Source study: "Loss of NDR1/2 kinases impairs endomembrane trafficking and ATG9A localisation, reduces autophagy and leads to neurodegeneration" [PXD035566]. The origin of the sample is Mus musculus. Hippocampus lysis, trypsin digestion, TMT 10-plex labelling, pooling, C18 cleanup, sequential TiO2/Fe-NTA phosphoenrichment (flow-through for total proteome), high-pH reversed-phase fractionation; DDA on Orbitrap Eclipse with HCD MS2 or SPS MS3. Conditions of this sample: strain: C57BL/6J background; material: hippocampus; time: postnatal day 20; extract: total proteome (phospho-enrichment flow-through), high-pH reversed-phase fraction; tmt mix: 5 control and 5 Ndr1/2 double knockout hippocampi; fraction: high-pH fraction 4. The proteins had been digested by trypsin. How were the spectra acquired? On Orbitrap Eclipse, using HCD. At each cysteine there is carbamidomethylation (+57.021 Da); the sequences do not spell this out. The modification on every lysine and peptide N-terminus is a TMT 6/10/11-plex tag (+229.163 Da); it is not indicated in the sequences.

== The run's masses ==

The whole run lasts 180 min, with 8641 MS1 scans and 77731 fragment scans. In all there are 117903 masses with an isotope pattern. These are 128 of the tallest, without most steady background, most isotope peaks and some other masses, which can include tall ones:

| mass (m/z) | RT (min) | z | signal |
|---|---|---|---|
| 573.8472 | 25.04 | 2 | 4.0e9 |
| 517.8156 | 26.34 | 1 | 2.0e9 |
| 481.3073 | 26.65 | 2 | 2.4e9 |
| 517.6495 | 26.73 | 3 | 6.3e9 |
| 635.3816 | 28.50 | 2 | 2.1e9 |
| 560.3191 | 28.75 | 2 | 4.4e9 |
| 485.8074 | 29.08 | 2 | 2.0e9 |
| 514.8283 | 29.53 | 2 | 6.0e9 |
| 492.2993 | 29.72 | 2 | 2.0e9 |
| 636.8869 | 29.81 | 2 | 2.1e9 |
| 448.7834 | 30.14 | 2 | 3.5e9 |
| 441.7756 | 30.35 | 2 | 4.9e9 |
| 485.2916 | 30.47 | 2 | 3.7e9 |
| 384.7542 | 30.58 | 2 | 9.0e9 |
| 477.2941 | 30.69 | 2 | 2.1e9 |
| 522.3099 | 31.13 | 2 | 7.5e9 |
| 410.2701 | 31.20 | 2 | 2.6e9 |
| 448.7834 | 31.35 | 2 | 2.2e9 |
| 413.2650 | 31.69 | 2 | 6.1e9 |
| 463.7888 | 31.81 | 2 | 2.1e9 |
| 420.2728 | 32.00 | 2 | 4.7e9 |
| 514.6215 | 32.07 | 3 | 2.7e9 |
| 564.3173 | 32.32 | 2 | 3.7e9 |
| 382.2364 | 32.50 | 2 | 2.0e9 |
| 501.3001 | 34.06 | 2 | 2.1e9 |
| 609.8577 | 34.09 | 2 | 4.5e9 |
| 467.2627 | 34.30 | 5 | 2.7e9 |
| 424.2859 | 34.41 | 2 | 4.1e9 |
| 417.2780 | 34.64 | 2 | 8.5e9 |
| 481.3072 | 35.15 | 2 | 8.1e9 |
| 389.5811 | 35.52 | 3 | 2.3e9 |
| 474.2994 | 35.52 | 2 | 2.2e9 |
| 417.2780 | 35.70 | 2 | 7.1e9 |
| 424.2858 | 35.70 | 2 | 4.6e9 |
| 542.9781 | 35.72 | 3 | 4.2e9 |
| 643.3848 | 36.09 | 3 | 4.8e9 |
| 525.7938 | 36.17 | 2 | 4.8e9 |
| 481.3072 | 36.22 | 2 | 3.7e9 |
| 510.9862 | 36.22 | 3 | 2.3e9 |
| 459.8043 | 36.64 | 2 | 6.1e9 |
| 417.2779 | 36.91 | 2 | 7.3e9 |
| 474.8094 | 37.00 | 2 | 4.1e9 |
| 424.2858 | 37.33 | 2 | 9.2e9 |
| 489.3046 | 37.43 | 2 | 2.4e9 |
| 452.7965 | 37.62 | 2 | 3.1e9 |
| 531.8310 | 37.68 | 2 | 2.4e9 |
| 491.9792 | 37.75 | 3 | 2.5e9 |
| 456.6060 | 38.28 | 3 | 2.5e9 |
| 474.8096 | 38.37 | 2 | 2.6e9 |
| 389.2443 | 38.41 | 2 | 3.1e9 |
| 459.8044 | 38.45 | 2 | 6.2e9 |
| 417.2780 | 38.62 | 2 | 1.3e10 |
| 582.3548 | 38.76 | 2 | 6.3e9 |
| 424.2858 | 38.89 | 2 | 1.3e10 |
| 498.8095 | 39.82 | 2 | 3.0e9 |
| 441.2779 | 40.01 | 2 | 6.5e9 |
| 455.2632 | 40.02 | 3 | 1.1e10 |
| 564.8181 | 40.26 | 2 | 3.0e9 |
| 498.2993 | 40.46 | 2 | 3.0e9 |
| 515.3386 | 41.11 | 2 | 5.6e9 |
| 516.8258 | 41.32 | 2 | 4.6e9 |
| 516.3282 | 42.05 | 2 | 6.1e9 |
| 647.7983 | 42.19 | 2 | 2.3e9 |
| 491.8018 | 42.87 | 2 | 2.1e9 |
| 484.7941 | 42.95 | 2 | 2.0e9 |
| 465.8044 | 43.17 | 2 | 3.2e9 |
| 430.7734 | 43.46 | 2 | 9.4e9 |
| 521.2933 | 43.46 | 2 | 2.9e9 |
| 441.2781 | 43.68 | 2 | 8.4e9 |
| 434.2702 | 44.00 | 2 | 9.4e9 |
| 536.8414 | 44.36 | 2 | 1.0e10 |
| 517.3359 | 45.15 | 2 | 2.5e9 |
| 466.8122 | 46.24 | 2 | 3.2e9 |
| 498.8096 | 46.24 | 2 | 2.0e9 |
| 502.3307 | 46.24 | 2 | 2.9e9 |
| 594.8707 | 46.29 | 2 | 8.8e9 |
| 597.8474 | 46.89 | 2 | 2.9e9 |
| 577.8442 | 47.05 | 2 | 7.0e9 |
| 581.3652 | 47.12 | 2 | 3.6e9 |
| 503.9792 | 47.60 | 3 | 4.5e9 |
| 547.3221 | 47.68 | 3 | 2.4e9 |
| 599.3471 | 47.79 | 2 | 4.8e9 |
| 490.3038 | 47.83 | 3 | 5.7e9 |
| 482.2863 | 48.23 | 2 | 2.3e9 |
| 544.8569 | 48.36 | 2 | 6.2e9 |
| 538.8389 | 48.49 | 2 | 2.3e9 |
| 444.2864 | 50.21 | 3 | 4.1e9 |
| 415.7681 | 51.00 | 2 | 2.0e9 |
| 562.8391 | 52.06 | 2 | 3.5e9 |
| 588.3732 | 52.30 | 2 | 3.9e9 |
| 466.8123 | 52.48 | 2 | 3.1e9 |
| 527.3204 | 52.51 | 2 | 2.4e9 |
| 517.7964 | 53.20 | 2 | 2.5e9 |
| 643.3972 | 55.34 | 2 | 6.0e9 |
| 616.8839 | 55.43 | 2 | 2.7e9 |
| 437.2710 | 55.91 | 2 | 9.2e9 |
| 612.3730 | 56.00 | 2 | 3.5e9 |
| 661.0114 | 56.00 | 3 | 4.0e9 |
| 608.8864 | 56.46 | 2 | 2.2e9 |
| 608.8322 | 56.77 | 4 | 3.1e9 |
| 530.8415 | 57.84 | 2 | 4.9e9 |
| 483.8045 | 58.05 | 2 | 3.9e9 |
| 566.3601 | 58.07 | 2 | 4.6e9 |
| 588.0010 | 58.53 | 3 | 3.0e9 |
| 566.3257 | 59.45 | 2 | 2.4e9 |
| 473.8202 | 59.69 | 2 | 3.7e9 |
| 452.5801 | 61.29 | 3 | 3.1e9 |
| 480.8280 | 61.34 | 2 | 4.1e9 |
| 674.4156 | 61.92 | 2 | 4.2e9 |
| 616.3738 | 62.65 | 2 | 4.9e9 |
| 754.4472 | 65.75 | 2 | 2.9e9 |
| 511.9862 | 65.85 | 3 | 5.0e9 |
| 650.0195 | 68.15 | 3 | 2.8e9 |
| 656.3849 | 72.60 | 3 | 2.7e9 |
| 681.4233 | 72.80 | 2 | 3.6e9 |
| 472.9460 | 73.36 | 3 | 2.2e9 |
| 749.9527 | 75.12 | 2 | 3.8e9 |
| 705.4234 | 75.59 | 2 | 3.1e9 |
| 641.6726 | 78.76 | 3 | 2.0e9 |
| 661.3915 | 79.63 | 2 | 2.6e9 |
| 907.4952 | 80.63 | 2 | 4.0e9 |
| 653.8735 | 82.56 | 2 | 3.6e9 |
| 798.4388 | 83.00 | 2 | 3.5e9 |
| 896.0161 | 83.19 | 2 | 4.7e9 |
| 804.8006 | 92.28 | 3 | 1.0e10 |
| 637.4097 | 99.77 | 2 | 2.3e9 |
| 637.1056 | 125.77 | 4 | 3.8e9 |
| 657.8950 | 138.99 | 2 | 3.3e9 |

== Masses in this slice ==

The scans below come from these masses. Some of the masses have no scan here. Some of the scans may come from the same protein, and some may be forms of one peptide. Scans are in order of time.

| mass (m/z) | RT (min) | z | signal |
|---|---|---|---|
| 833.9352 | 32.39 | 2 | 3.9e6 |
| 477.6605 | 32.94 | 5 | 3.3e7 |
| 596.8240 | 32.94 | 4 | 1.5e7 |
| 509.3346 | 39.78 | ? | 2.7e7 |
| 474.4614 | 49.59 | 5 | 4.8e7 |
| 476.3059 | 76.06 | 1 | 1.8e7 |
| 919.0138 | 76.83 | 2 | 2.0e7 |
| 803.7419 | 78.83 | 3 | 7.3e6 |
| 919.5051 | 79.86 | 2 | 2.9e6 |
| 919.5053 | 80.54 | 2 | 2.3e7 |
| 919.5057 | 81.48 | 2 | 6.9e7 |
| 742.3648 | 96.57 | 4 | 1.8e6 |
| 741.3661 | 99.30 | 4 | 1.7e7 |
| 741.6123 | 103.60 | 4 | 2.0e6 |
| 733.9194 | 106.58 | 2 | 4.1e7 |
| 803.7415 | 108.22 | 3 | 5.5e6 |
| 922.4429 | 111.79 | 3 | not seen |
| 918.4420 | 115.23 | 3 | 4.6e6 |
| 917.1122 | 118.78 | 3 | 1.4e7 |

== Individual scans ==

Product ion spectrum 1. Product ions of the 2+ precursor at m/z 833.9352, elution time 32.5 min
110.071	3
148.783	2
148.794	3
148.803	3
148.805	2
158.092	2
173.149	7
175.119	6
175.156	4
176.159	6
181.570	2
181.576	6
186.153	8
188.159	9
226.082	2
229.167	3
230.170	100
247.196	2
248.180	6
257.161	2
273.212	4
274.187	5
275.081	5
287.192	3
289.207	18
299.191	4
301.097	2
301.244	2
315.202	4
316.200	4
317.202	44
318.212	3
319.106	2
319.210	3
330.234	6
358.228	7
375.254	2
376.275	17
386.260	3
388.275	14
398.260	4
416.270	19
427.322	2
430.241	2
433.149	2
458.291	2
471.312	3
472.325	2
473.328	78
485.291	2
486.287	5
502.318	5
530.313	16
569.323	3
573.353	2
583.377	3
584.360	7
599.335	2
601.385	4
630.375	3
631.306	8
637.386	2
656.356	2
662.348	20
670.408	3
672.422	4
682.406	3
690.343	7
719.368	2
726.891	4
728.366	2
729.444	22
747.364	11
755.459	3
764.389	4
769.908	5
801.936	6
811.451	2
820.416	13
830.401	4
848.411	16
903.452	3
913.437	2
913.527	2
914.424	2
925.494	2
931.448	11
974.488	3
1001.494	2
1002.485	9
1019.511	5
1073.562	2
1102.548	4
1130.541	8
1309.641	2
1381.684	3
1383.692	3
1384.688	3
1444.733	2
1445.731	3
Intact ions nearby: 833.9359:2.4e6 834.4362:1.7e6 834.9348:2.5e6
Potential peptides:
  SVNCGTM(ox)AQPK | near certain
Source protein: Septin-7 (Septin7, O55131)
Peak labels: intact tag 230.170 | a1 289.207 | int CGT-H2O 301.097 | b1 317.202 | int CGT 319.106 | y1 376.275 | a2 388.275 | b2-H2O 398.260 | b2 416.270 | int NCGT 433.149 | y2 473.328 | a3 502.318 | b3 530.313 | y3-H2O 583.377 | y3-NH3 584.360 | y3 601.385 | a4 662.348 | y4 672.422 | b4 690.343 | a5 719.368 | b5 747.364 | y5-CH4SO 755.459 | parent-CH4SO^2+ 801.936 | a6 820.416 | b6-H2O 830.401 | b6 848.411 | y7-CH4SO 913.527 | b7-CH4SO 931.448 | b8-CH4SO 1002.485 | y8-CH4SO 1073.562 | b9-CH4SO 1130.541

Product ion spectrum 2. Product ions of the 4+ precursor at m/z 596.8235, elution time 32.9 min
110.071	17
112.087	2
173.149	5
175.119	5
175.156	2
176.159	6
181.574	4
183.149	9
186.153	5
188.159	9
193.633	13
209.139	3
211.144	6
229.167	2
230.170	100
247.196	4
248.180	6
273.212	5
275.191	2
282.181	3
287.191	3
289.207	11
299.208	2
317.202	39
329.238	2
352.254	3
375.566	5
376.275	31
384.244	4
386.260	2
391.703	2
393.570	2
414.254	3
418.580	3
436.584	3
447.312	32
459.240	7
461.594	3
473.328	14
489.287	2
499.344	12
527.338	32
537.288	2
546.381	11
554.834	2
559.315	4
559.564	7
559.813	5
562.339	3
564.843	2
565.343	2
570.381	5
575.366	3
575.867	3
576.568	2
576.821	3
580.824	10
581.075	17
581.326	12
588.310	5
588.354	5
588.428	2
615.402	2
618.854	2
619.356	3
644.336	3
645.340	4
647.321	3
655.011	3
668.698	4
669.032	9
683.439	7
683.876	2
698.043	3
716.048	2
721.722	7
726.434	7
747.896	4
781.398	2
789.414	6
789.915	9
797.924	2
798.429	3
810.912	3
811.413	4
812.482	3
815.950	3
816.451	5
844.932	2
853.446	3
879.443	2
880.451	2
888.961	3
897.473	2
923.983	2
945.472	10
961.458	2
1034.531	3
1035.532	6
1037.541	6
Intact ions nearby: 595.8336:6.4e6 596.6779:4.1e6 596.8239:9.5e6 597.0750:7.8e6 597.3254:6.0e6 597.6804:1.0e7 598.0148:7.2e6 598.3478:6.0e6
Potential peptides:
  SPLAQM(ox)EEERREHVAK | near certain
Source protein: Septin-7 (Septin7, O55131)
Peak labels: imm. H 110.071 | imm. R-NH3 112.087 | intact tag 230.170 | int PLA 282.181 | a1 289.207 | b1 317.202 | y7^3+ 375.566 | y1 376.275 | a2 386.260 | b2 414.254 | y8^3+ 418.580 | y2 447.312 | y9^3+ 461.594 | a3 499.344 | b3 527.338 | y3 546.381 | parent-CH4SO^4+ 580.824 | parent-CH4SO^4+ isotope 581.075 | parent-CH4SO^4+ 2nd isotope 581.326 | y8-NH3^2+ 618.854 | y8-NH3^2+ isotope 619.356 | y4 683.439 | b5 726.434 | y10-NH3^2+ 747.896 | y5 812.482

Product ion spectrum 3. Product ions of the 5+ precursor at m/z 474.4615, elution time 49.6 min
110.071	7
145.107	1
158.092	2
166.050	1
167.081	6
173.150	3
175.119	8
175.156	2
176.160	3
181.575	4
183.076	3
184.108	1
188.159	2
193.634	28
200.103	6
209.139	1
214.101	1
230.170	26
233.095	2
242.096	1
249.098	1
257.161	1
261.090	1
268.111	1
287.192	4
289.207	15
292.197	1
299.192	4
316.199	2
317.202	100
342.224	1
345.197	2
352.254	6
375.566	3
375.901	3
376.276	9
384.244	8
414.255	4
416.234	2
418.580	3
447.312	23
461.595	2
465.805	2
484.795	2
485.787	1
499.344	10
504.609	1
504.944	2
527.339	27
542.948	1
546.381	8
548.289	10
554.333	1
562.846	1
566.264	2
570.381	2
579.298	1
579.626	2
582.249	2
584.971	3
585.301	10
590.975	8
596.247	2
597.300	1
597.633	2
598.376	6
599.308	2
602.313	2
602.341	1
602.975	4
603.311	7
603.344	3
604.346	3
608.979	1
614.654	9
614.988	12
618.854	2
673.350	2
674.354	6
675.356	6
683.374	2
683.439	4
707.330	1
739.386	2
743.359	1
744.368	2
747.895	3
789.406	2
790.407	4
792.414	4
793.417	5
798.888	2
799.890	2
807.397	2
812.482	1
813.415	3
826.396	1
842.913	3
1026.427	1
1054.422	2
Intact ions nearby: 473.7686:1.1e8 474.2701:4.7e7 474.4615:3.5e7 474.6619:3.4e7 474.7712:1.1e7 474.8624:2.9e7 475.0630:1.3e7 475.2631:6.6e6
Against scan 2, this peptide measures about 15.99 Da lighter. Recurring here: that scan's y1, y2, y3, y4, y5, y7^3+, y8^3+ and y9^3+.
Potential peptides:
  SPLAQMEEERREHVAK | near certain
Source protein: Septin-7 (Septin7, O55131)
Peak labels: imm. H 110.071 | int AQ 200.103 | intact tag 230.170 | int ME-CO 233.095 | int ME 261.090 | a1 289.207 | b1 317.202 | y4^2+ 342.224 | y7^3+ 375.566 | y7^3+ isotope 375.901 | y1 376.276 | b2 414.255 | y8^3+ 418.580 | y2 447.312 | y9^3+ 461.595 | y6^2+ 484.795 | a3 499.344 | y10^3+ 504.609 | y10^3+ isotope 504.944 | b3 527.339 | y3 546.381 | y11^3+ 548.289 | y7-NH3^2+ 554.333 | y7^2+ 562.846 | a4 570.381 | y12^3+ 590.975 | b4 598.376 | y13^3+ 614.654 | y13^3+ isotope 614.988 | y8-NH3^2+ 618.854 | y9-NH3^2+ 683.374 | y4 683.439 | y10-NH3^2+ 747.895 | y5 812.482 | y11-NH3^2+ 813.415

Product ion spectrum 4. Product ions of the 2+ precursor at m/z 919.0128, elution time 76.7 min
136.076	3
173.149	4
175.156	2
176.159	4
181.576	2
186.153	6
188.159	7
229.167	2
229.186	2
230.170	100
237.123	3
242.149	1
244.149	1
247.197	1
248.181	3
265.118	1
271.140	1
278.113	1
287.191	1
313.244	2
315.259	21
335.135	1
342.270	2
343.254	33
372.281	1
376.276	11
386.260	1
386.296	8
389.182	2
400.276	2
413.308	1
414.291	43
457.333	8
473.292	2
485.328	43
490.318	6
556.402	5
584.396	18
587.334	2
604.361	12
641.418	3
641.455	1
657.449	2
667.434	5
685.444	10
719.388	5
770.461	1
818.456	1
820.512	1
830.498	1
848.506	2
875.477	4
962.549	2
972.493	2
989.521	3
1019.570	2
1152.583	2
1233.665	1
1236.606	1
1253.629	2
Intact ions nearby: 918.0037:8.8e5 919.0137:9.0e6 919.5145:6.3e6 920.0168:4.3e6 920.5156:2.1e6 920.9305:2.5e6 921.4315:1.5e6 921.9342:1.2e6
Potential peptides:
  LAAVTYNGVDNNK | near certain
Source protein: Septin-7 (Septin7, O55131)
Peak labels: imm. Y 136.076 | intact tag 230.170 | int TY-CO 237.123 | int AAV 242.149 | int TY 265.118 | int NGV 271.140 | int YN 278.113 | a1 315.259 | int YNG 335.135 | b1 343.254 | y1 376.276 | a2 386.296 | b2 414.291 | a3 457.333 | y2-NH3 473.292 | b3 485.328 | y2 490.318 | a4 556.402 | b4 584.396 | y3-NH3 587.334 | y3 604.361 | a5 657.449 | b5-H2O 667.434 | b5 685.444 | y4 719.388 | y5 818.456 | a6 820.512 | b6-H2O 830.498 | b6 848.506 | y6 875.477 | b7 962.549 | y7-NH3 972.493 | y7 989.521 | b8 1019.570 | y8 1152.583 | b10 1233.665 | y9-NH3 1236.606 | y9 1253.629

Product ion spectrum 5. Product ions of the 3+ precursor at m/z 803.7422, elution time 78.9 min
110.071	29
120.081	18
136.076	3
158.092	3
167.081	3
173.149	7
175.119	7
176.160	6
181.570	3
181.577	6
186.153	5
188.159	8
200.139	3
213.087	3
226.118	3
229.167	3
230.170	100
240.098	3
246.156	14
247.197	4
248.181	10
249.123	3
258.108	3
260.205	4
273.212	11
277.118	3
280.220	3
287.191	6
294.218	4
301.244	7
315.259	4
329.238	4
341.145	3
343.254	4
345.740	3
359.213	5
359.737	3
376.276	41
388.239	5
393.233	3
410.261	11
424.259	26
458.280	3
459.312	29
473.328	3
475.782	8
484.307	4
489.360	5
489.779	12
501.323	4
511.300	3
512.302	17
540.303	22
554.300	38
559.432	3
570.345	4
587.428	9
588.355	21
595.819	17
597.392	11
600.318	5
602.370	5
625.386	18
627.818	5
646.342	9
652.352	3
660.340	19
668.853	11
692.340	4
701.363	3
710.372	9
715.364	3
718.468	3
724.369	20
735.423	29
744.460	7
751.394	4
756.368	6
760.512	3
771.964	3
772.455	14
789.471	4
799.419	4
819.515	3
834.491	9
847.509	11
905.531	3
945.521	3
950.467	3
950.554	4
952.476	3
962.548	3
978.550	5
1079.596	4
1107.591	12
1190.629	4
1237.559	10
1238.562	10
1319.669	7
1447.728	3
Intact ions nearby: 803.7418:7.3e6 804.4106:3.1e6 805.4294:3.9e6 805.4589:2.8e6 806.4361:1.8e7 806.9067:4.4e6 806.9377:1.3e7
Potential peptides:
  KMEMEM(ox)EQVFEM(ox)K | near certain
Source protein: Septin-7 (Septin7, O55131)
Peak labels: imm. F 120.081 | intact tag 230.170 | b1^2+ 294.218 | b2^2+ 359.737 | y1 376.276 | b3^2+ 424.259 | y2-CH4SO 459.312 | b4^2+ 489.779 | b5^2+ 554.300 | a1 559.432 | b1 587.428 | y3-CH4SO 588.355 | b6^2+ 627.818 | y3 652.352 | b7^2+ 692.340 | b2 718.468 | y4-CH4SO 735.423 | b8^2+ 756.368 | y4 799.419 | a3 819.515 | y5-CH4SO 834.491 | b3 847.509 | a4 950.554 | y6-CH4SO 962.548 | b4 978.550 | a5 1079.596 | b5 1107.591 | b6-CH4SO 1190.629 | b7-CH4SO 1319.669 | b8-CH4SO 1447.728

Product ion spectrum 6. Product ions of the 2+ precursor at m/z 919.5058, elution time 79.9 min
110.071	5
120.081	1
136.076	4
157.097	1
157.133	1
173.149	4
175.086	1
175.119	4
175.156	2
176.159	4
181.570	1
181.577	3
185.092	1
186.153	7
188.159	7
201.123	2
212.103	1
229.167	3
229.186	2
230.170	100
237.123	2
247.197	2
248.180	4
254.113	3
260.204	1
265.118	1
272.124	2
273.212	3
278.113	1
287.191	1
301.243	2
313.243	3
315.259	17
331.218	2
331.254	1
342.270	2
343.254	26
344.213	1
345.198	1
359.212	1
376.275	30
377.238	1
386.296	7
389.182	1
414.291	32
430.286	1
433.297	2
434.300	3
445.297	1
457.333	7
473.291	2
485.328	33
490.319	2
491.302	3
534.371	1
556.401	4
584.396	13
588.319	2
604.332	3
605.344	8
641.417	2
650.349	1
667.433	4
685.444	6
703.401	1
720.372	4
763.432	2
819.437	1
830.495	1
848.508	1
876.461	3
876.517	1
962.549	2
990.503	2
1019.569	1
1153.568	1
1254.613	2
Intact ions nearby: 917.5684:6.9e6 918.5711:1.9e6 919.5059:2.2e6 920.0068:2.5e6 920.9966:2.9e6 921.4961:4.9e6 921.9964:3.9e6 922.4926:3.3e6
Compared with scan 4, this peptide measures about 0.99 Da heavier. Recurring here: scan 4's b2, b3, b4, b5, b6, b7, b8 and y1. Moved by the same mass: scan 4's y2 to 491.302, y3 to 605.344, y4 to 720.372, y5 to 819.437, y6 to 876.461.
Potential peptides:
  LAAVTYNGVDNN(deam)K | likely
  LAAVTYNGVDN(deam)NK | long shot
Same sequence; the site is what is uncertain.
Source protein: Septin-7 (Septin7, O55131)
Peak labels (best match): imm. Y 136.076 | int GV 157.097 | int VT 201.123 | intact tag 230.170 | int TY-CO 237.123 | int TY 265.118 | int GVD 272.124 | int YN 278.113 | a1 315.259 | b1 343.254 | y1 376.275 | a2 386.296 | b2 414.291 | a3 457.333 | y2-H2O 473.291 | b3 485.328 | y2 491.302 | a4 556.401 | b4 584.396 | y3-NH3 588.319 | y3 605.344 | b5-H2O 667.433 | b5 685.444 | y4 720.372 | y5 819.437 | b6-H2O 830.495 | b6 848.508 | y6 876.461 | b7 962.549 | y7 990.503 | b8 1019.569 | y8 1153.568 | y9 1254.613

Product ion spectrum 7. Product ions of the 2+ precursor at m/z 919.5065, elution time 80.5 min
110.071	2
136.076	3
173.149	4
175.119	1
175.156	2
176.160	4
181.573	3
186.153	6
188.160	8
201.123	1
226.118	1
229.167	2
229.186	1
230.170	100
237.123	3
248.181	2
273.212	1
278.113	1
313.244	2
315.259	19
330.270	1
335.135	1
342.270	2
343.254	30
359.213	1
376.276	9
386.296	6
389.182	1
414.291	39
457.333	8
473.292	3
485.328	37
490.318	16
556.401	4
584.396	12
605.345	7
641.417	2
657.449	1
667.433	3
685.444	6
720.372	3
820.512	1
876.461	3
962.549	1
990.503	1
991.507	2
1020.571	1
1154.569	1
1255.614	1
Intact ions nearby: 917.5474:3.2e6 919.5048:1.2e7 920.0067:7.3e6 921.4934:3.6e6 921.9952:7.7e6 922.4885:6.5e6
Compared with scan 4, the neutral mass is about 0.99 Da heavier. The peaks in common include scan 4's b1, b2, b3, b4, b5, b7, y1 and y2. Moved by the same mass: scan 4's y3 to 605.345, y4 to 720.372, y6 to 876.461, y7 to 990.503.
Potential peptides:
  LAAVTYNGVDN(deam)NK | near certain
Source protein: Septin-7 (Septin7, O55131)
Peak labels: imm. Y 136.076 | int VT 201.123 | intact tag 230.170 | int YN 278.113 | a1 315.259 | int YNG 335.135 | b1 343.254 | y1 376.276 | a2 386.296 | b2 414.291 | a3 457.333 | y2-NH3 473.292 | b3 485.328 | y2 490.318 | a4 556.401 | b4 584.396 | y3 605.345 | a5 657.449 | b5-H2O 667.433 | b5 685.444 | y4 720.372 | y6 876.461 | b7 962.549 | y7 990.503

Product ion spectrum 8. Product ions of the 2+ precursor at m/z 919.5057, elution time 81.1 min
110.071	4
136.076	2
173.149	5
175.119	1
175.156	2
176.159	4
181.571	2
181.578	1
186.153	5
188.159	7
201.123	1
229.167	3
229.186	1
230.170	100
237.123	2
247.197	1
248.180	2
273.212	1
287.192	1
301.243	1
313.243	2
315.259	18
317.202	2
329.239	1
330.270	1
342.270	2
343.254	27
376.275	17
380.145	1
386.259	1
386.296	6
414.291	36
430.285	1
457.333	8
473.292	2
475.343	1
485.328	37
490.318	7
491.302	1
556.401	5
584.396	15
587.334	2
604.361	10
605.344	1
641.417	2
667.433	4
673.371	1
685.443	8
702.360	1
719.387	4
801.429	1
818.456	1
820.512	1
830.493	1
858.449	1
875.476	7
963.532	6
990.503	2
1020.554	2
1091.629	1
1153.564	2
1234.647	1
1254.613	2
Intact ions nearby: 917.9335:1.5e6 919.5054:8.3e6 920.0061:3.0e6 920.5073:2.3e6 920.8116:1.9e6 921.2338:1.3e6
The same precursor as scan 7. A modification may sit on another residue here, which would move the fragments between the two sites. Shared peaks include that scan's b1, b2, b3, b4, b5, y1, y2 and y7.
Potential peptides:
  LAAVTYN(deam)GVDNNK | near certain
Source protein: Septin-7 (Septin7, O55131)
Peak labels: imm. Y 136.076 | int VT 201.123 | intact tag 230.170 | a1 315.259 | b1 343.254 | y1 376.275 | int TYN(deam) 380.145 | a2 386.296 | b2 414.291 | a3 457.333 | y2-NH3 473.292 | b3 485.328 | y2 490.318 | a4 556.401 | b4 584.396 | y3-NH3 587.334 | y3 604.361 | b5-H2O 667.433 | b5 685.443 | y4-NH3 702.360 | y4 719.387 | y5-NH3 801.429 | y5 818.456 | b6-H2O 830.493 | y6-NH3 858.449 | y6 875.476 | b7 963.532 | y7 990.503 | b8 1020.554 | y8 1153.564 | b10 1234.647 | y9 1254.613

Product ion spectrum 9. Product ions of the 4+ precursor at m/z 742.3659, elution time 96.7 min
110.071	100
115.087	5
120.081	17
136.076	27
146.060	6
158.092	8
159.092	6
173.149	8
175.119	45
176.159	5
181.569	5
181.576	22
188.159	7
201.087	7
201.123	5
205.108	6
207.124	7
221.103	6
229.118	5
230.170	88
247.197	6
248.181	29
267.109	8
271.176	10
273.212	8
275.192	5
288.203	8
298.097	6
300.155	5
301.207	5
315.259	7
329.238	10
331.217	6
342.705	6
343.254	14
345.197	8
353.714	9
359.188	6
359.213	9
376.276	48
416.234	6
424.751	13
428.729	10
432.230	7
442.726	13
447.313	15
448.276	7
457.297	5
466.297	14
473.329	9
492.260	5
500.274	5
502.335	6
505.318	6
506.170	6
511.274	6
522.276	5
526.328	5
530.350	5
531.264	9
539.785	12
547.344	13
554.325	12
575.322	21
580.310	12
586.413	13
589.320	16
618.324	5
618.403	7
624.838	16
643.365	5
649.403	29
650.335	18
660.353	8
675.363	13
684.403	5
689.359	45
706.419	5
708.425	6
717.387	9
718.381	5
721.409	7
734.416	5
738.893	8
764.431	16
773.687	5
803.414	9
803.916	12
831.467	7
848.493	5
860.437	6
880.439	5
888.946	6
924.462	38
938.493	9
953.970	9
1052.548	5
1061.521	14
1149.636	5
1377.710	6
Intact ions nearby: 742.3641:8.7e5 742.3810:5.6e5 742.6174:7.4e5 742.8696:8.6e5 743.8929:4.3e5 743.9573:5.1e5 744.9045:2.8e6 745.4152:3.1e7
Potential peptides:
  GRQYPW(kyn)GVAEVENGEHCDFTILR | very likely
Source protein: Septin-7 (Septin7, O55131)
Peak labels: imm. H 110.071 | imm. F 120.081 | imm. Y 136.076 | y1-NH3 158.092 | imm. W 159.092 | y1 175.119 | int AE 201.087 | int EV-CO 201.123 | int EV 229.118 | intact tag 230.170 | int EH 267.109 | y2-NH3 271.176 | y2 288.203 | int HC 298.097 | int VAE 300.155 | b5^2+ 416.234 | y4 502.335 | b6^2+ 511.274 | y8^2+ 531.264 | b7^2+ 539.785 | b3-NH3 554.325 | b8-H2O^2+ 580.310 | b8^2+ 589.320 | b9^2+ 624.838 | y5 649.403 | b10^2+ 689.359 | a4 706.419 | b4-NH3 717.387 | b4 734.416 | b11^2+ 738.893 | y6 764.431 | b12^2+ 803.414 | b12^2+ isotope 803.916 | b5 831.467 | b13^2+ 860.437 | b14-NH3^2+ 880.439 | b14^2+ 888.946 | y7 924.462 | y8 1061.521 | b10 1377.710

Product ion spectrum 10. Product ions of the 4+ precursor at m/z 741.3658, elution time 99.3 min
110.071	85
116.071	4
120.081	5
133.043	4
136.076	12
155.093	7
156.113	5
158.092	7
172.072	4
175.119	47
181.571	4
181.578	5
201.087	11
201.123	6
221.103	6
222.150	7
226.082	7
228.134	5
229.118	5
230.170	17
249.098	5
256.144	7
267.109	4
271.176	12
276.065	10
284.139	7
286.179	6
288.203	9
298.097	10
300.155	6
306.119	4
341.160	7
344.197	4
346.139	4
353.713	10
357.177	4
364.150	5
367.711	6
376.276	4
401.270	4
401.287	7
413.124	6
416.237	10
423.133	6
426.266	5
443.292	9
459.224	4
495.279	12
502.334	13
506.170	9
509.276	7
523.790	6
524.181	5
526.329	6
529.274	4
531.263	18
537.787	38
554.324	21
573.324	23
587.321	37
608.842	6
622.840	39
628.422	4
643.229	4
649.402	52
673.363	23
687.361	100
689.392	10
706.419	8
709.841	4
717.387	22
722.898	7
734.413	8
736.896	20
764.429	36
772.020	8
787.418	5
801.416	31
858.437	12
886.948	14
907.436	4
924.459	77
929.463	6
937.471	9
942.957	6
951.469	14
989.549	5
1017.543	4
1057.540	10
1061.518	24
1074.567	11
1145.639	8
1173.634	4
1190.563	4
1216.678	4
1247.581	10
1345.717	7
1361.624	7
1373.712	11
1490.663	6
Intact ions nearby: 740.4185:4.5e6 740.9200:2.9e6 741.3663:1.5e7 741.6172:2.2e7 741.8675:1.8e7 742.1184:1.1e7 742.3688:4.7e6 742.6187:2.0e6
Against scan 9, the neutral mass is about 4.00 Da lighter. Recurring here: that scan's y1, y2, y4, y5, y6, y7, y8 and y8^2+. Shifted by that mass, divided by the ion's charge: that scan's b6^2+ to 509.276, b7^2+ to 537.787, b8^2+ to 587.321, b9^2+ to 622.840, b10 to 1373.712.
Potential peptides:
  GRQYPWGVAEVENGEHCDFTILR | near certain
Source protein: Septin-7 (Septin7, O55131)
Peak labels: imm. H 110.071 | imm. F 120.081 | imm. C(cam) 133.043 | imm. Y 136.076 | y1-NH3 158.092 | int NG 172.072 | y1 175.119 | int AE 201.087 | int EV-CO 201.123 | b2^2+ 222.150 | int GVA 228.134 | int EV 229.118 | intact tag 230.170 | int EH-H2O 249.098 | int PW-CO 256.144 | int EH 267.109 | y2-NH3 271.176 | int CD 276.065 | int PW 284.139 | b3^2+ 286.179 | y2 288.203 | int HC 298.097 | int VAE 300.155 | int PWG 341.160 | int DFT-H2O 346.139 | int GVAE 357.177 | int DFT 364.150 | b4^2+ 367.711 | y3 401.287 | int HCD 413.124 | b5^2+ 416.237 | int CDF 423.133 | b2-NH3 426.266 | b2 443.292 | y4 502.334 | b6^2+ 509.276 | int CDFT 524.181 | b7-NH3^2+ 529.274 | y8^2+ 531.263 | b7^2+ 537.787 | b3-NH3 554.324 | b8^2+ 587.321 | b9^2+ 622.840 | y5 649.402 | b10^2+ 687.361 | a4 706.419 | b4-NH3 717.387 | b4 734.413 | b11^2+ 736.896 | y6 764.429 | b18^3+ 772.020 | b12^2+ 801.416 | b13^2+ 858.437 | b14^2+ 886.948 | y7-NH3 907.436 | y7 924.459 | b15-NH3^2+ 942.957 | b15^2+ 951.469 | a6 989.549 | b6 1017.543 | b7-NH3 1057.540 | y8 1061.518 | b7 1074.567 | a8 1145.639 | b8 1173.634 | y9 1190.563 | y10 1247.581 | a10 1345.717 | y11 1361.624 | b10 1373.712 | y12 1490.663

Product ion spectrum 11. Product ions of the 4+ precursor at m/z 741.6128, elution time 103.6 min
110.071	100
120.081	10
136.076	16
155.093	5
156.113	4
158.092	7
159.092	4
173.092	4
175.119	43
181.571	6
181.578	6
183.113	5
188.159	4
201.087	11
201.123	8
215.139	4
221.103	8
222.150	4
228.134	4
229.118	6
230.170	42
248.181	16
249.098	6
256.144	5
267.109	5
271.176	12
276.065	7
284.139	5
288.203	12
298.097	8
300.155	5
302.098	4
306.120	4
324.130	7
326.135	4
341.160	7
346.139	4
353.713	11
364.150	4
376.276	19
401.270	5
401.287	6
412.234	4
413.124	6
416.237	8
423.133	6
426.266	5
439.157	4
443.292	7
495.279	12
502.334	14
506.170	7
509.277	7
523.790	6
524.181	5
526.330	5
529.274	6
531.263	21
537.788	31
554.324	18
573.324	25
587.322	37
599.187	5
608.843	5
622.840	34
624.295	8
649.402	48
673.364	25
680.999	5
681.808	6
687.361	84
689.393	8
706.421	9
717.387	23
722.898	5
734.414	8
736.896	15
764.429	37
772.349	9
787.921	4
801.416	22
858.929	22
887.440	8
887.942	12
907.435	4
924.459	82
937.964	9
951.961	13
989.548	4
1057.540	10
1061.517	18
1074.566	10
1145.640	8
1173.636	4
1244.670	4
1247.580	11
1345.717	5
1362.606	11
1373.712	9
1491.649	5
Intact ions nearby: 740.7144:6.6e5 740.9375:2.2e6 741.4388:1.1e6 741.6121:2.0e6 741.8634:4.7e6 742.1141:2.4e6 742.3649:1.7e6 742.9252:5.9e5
Relative to scan 10, the neutral mass is about 0.99 Da heavier. Recurring here: scan 10's y3, y4, y5, y6, y7, y8, y8^2+ and y10. Shifted by that mass, divided by the ion's charge: that scan's b13^2+ to 858.929, b14^2+ to 887.440, b15^2+ to 951.961, b18^3+ to 772.349, y11 to 1362.606.
Potential peptides:
  GRQYPWGVAEVEN(deam)GEHCDFTILR | near certain
Source protein: Septin-7 (Septin7, O55131)
Peak labels: imm. H 110.071 | imm. F 120.081 | imm. Y 136.076 | y1-NH3 158.092 | imm. W 159.092 | int AE-CO 173.092 | y1 175.119 | int AE 201.087 | int EV-CO 201.123 | int TI 215.139 | b2^2+ 222.150 | int GVA 228.134 | int EV 229.118 | intact tag 230.170 | int EH-H2O 249.098 | int PW-CO 256.144 | int EH 267.109 | y2-NH3 271.176 | int CD 276.065 | int PW 284.139 | y2 288.203 | int HC 298.097 | int VAE 300.155 | int EN(deam)G 302.098 | int GEH-H2O 306.120 | int GEH 324.130 | int PWG 341.160 | int DFT-H2O 346.139 | int DFT 364.150 | y3 401.287 | int HCD 413.124 | b5^2+ 416.237 | int CDF 423.133 | b2-NH3 426.266 | int N(deam)GEH 439.157 | b2 443.292 | y4 502.334 | b6^2+ 509.277 | int CDFT 524.181 | b7-NH3^2+ 529.274 | y8^2+ 531.263 | b7^2+ 537.788 | b3-NH3 554.324 | b8^2+ 587.322 | b9^2+ 622.840 | y10^2+ 624.295 | y5 649.402 | y11^2+ 681.808 | b10^2+ 687.361 | a4 706.421 | b4-NH3 717.387 | b4 734.414 | b11^2+ 736.896 | y6 764.429 | b18^3+ 772.349 | b12^2+ 801.416 | b13^2+ 858.929 | b14^2+ 887.440 | b14^2+ isotope 887.942 | y7-NH3 907.435 | y7 924.459 | b15^2+ 951.961 | b7-NH3 1057.540 | y8 1061.517 | b7 1074.566 | a8 1145.640 | b8 1173.636 | b9 1244.670 | y10 1247.580 | a10 1345.717 | y11 1362.606 | b10 1373.712 | y12 1491.649

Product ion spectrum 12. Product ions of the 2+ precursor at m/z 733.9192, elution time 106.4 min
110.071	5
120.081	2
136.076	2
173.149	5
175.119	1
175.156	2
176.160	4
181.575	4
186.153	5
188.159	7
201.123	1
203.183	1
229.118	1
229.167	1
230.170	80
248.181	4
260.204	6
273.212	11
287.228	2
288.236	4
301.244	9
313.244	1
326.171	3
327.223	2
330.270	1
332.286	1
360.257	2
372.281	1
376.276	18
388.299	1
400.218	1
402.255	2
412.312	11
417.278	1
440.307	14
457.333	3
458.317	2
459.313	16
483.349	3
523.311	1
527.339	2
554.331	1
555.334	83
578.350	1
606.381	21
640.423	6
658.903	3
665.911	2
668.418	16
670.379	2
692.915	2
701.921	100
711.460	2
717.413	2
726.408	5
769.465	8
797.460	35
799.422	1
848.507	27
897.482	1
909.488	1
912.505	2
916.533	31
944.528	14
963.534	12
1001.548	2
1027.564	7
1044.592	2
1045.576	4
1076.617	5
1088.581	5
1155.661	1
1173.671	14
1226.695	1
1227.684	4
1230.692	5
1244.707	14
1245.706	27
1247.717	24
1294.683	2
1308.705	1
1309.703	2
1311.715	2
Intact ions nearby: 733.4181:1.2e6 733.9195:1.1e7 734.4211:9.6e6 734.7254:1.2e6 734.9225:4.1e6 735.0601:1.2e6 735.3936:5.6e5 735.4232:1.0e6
Potential peptides:
  PLDIEFM(ox)K | toss-up
  PLDLEFM(ox)K | toss-up
Mass alone cannot separate the I and L versions.
Source protein: Septin-7 (Septin7, O55131) (or a close relative)
Peak labels (best match): imm. F 120.081 | intact tag 230.170 | b1 327.223 | y1 376.276 | y4^2+ 400.218 | a2 412.312 | b2 440.307 | y2-CH4SO 459.313 | y2 523.311 | a3 527.339 | b3 555.334 | y3-CH4SO 606.381 | a4 640.423 | b4 668.418 | y3 670.379 | parent-CH4SO^2+ 701.921 | a5 769.465 | b5 797.460 | y4 799.422 | y5-CH4SO 848.507 | y5 912.505 | a6 916.533 | b6 944.528 | y6-CH4SO 963.534 | b7-CH4SO 1027.564 | y7-CH4SO 1076.617

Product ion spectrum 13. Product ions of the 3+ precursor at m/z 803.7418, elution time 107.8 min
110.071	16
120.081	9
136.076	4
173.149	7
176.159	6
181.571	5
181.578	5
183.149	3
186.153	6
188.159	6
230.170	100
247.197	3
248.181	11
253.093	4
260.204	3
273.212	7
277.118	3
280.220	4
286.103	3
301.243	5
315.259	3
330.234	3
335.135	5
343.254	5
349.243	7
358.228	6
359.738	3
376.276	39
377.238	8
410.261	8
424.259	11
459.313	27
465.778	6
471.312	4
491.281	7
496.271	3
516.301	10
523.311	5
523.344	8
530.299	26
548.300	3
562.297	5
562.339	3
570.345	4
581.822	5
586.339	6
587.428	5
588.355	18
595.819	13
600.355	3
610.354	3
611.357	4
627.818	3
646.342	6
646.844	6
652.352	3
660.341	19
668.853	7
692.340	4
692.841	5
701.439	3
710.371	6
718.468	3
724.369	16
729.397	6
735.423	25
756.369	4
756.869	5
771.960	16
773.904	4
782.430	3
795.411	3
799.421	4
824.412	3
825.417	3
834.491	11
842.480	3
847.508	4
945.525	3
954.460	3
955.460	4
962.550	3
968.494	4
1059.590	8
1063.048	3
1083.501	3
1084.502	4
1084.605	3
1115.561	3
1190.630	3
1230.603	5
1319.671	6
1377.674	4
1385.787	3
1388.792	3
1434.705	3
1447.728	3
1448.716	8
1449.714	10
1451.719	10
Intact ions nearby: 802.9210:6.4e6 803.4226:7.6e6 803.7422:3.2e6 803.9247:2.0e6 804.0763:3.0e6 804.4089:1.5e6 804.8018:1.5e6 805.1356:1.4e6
The same precursor as scan 5, but 29 min later. A modification may sit on another residue here, which would move the fragments between the two sites. The peaks in common include scan 5's b3, b3^2+, b6^2+, b7^2+, b8^2+, y1, y3 and y4.
Potential peptides:
  KMEM(ox)EMEQVFEM(ox)K | very likely
  KMEMEM(ox)EQVFEM(ox)K | long shot
Same sequence; the site is what is uncertain.
Source protein: Septin-7 (Septin7, O55131)
Peak labels (best match): imm. F 120.081 | intact tag 230.170 | b2^2+ 359.738 | y1 376.276 | b3^2+ 424.259 | y2-CH4SO 459.313 | y2 523.311 | b5^2+ 562.297 | b1 587.428 | y3-CH4SO 588.355 | b6^2+ 627.818 | y3 652.352 | b7^2+ 692.340 | b7^2+ isotope 692.841 | b2-NH3 701.439 | b2 718.468 | y4-CH4SO 735.423 | b8^2+ 756.369 | b8^2+ isotope 756.869 | y4 799.421 | y5-CH4SO 834.491 | b3 847.508 | y6-CH4SO 962.550 | b5-CH4SO 1059.590 | b6-CH4SO 1190.630 | b7-CH4SO 1319.671 | b8-CH4SO 1447.728

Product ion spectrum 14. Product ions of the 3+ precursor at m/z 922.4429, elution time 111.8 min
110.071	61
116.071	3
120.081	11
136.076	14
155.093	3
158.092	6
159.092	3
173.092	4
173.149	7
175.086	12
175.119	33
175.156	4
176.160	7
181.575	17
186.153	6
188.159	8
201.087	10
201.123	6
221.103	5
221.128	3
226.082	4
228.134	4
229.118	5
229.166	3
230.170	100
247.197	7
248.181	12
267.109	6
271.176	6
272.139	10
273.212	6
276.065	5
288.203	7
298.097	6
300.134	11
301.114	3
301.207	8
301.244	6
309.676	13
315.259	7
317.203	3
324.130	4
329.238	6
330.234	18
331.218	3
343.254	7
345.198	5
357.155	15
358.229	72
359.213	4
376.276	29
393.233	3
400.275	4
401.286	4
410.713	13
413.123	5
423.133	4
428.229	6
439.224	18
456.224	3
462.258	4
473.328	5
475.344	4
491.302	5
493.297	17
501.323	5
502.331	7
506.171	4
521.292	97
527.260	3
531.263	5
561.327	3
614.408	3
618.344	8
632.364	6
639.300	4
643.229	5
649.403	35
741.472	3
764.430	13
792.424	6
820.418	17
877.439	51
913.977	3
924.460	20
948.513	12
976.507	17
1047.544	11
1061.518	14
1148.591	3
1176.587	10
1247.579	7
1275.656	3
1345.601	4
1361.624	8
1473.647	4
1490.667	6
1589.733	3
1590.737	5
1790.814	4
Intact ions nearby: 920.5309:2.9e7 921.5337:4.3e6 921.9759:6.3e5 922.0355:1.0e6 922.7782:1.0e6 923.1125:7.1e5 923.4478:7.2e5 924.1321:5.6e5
Against scan 10, this peptide measures about 197.13 Da lighter. Shared peaks include scan 10's y5, y6, y7, y8, y8^2+, y10, y11 and y12. Moved by the same mass: that scan's b6 to 820.418 (b4 here), b7 to 877.439 (b5 here), b8 to 976.507 (b6 here), b10 to 1176.587 (b8 here).
Potential peptides:
  QYPW(ox)GVAEVENGEHCDFTILR | very likely
Source protein: Septin-7 (Septin7, O55131)
Peak labels: imm. H 110.071 | imm. F 120.081 | imm. Y 136.076 | y1-NH3 158.092 | imm. W 159.092 | int AE-CO 173.092 | y1 175.119 | int AE 201.087 | int EV-CO 201.123 | int GVA 228.134 | int EV 229.118 | intact tag 230.170 | int EH 267.109 | y2-NH3 271.176 | int PW(ox)-CO 272.139 | int CD 276.065 | y2 288.203 | int HC 298.097 | int PW(ox) 300.134 | int ENG 301.114 | int GEH 324.130 | a1 330.234 | int PW(ox)G 357.155 | b1 358.229 | y3 401.286 | int HCD 413.123 | int CDF 423.133 | int PW(ox)GV 456.224 | a2 493.297 | y4 502.331 | b2 521.292 | int PW(ox)GVA 527.260 | y8^2+ 531.263 | b3 618.344 | y5 649.403 | y6 764.430 | a4 792.424 | b4 820.418 | b5 877.439 | y7 924.460 | a6 948.513 | b6 976.507 | b7 1047.544 | y8 1061.518 | a8 1148.591 | b8 1176.587 | y10 1247.579 | b9 1275.656 | y11 1361.624 | y12-NH3 1473.647 | y12 1490.667 | y13 1589.733 | y13 isotope 1590.737

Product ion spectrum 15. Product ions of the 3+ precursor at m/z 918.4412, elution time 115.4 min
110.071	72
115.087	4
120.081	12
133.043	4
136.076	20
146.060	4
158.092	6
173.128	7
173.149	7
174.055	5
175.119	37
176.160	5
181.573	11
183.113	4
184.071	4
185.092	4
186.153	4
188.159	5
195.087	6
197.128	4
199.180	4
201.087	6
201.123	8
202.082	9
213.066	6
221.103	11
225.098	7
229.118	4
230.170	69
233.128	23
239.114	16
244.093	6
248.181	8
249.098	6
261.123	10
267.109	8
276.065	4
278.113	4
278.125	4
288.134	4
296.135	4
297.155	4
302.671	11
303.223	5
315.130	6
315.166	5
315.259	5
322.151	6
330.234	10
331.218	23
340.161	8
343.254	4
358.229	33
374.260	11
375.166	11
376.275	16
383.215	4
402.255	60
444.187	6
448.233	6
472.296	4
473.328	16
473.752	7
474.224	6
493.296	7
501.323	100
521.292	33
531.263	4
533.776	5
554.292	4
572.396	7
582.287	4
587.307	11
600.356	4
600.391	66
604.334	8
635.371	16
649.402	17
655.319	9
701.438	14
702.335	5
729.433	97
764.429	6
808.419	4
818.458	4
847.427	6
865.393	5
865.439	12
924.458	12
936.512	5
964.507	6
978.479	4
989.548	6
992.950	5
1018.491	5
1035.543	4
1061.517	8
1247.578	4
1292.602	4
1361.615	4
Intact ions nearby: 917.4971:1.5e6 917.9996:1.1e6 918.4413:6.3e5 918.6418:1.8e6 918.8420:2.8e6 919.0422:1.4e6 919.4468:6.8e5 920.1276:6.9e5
Relative to scan 9, the neutral mass is about 213.13 Da lighter. The peaks in common include that scan's y1, y5, y6, y7, y8 and y8^2+. Moved by the same mass: scan 9's b4 to 521.292 (b2 here).
Potential peptides:
  QYPW(kyn)GVAEVENGEHCDFTILR | very likely
Source protein: Septin-7 (Septin7, O55131)
Peak labels: imm. H 110.071 | imm. F 120.081 | imm. C(cam) 133.043 | imm. Y 136.076 | y1-NH3 158.092 | y1 175.119 | intact tag 230.170 | a1 330.234 | b1 358.229 | a2 493.296 | b2 521.292 | y8^2+ 531.263 | y5 649.402 | y6 764.429 | b4 808.419 | b5-H2O 847.427 | b5 865.439 | y7 924.458 | a6 936.512 | b6 964.507 | b7 1035.543 | y8 1061.517 | y10 1247.578 | y11 1361.615

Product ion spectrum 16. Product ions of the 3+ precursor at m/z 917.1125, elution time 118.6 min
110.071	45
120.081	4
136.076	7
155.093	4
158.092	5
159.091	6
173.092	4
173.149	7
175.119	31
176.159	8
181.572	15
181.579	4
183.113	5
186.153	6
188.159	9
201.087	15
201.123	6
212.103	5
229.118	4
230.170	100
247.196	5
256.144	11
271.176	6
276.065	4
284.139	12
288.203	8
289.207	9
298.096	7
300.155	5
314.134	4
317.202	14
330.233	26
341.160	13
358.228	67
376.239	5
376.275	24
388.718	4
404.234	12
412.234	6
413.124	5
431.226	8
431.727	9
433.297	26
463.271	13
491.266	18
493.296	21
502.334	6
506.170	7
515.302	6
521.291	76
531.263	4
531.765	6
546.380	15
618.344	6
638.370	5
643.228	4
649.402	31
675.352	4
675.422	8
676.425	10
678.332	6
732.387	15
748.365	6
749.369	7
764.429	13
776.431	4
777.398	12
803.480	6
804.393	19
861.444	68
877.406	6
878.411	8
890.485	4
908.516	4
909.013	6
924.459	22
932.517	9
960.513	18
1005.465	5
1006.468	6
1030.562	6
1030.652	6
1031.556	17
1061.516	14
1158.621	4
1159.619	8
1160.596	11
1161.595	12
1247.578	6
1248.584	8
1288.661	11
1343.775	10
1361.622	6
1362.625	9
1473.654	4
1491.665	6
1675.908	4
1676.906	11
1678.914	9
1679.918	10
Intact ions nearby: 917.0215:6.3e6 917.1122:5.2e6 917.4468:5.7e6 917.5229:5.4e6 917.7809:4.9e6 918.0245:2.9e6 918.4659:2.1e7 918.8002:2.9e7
Relative to scan 15, this peptide measures about 3.99 Da lighter. The peaks in common include scan 15's y1, y5, y6, y7, y8, y8^2+, y10 and y11. Shifted by that mass: scan 15's b5 to 861.444, b6 to 960.513, b7 to 1031.556.
Potential peptides:
  QYPWGVAEVENGEHCDFTILR | near certain
Source protein: Septin-7 (Septin7, O55131)
Peak labels: imm. H 110.071 | imm. F 120.081 | imm. Y 136.076 | y1-NH3 158.092 | imm. W 159.091 | int AE-CO 173.092 | y1 175.119 | int AE 201.087 | int EV-CO 201.123 | int EV 229.118 | intact tag 230.170 | int PW-CO 256.144 | y2-NH3 271.176 | int CD 276.065 | int PW 284.139 | y2 288.203 | int HC 298.096 | int VAE 300.155 | a1 330.233 | int PWG 341.160 | b1 358.228 | int HCD 413.124 | a2 493.296 | y4 502.334 | b2 521.291 | y8^2+ 531.263 | y8^2+ isotope 531.765 | b3 618.344 | y5 649.402 | y6 764.429 | b5 861.444 | y7 924.459 | a6 932.517 | b6 960.513 | b7 1031.556 | y8 1061.516 | b8 1160.596 | b8 isotope 1161.595 | y10 1247.578 | y10 isotope 1248.584 | y11 1361.622 | y11 isotope 1362.625 | y12-NH3 1473.654

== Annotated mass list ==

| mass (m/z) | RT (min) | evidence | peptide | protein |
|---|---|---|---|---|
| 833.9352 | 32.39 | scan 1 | SVNCGTM(ox)AQPK | Septin7 |
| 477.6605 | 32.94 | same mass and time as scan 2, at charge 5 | SPLAQM(ox)EEERREHVAK | Septin7 |
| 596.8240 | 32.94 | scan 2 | SPLAQM(ox)EEERREHVAK | Septin7 |
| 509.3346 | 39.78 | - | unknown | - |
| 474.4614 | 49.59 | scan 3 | SPLAQMEEERREHVAK | Septin7 |
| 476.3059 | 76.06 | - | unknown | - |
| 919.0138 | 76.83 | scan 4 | LAAVTYNGVDNNK | Septin7 |
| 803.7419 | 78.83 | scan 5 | KMEMEM(ox)EQVFEM(ox)K | Septin7 |
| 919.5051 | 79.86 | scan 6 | LAAVTYNGVDNN(deam)K (site uncertain) | Septin7 |
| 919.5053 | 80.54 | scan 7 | LAAVTYNGVDN(deam)NK | Septin7 |
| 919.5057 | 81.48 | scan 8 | LAAVTYN(deam)GVDNNK | Septin7 |
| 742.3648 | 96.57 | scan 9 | GRQYPW(kyn)GVAEVENGEHCDFTILR | Septin7 |
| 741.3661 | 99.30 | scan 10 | GRQYPWGVAEVENGEHCDFTILR | Septin7 |
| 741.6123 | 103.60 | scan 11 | GRQYPWGVAEVEN(deam)GEHCDFTILR | Septin7 |
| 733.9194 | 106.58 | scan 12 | PLDIEFM(ox)K (I or L uncertain) | Septin7 (or a close relative) |
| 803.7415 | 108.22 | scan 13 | KMEM(ox)EMEQVFEM(ox)K (site uncertain) | Septin7 |
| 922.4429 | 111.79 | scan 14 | QYPW(ox)GVAEVENGEHCDFTILR | Septin7 |
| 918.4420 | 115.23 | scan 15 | QYPW(kyn)GVAEVENGEHCDFTILR | Septin7 |
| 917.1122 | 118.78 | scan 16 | QYPWGVAEVENGEHCDFTILR | Septin7 |

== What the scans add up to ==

- Scans 1, 2, 3, 4, 5, 6, 7, 8, 9, 10, 11, 12, 13, 14, 15 and 16: 7 peptides of Septin-7 (Septin7, O55131). These scans cover residues 14-24, 173-180, 263-285, 313-325, 333-348 and 351-363 of its 436 residues. 1 of the peptides could also come from a close relative.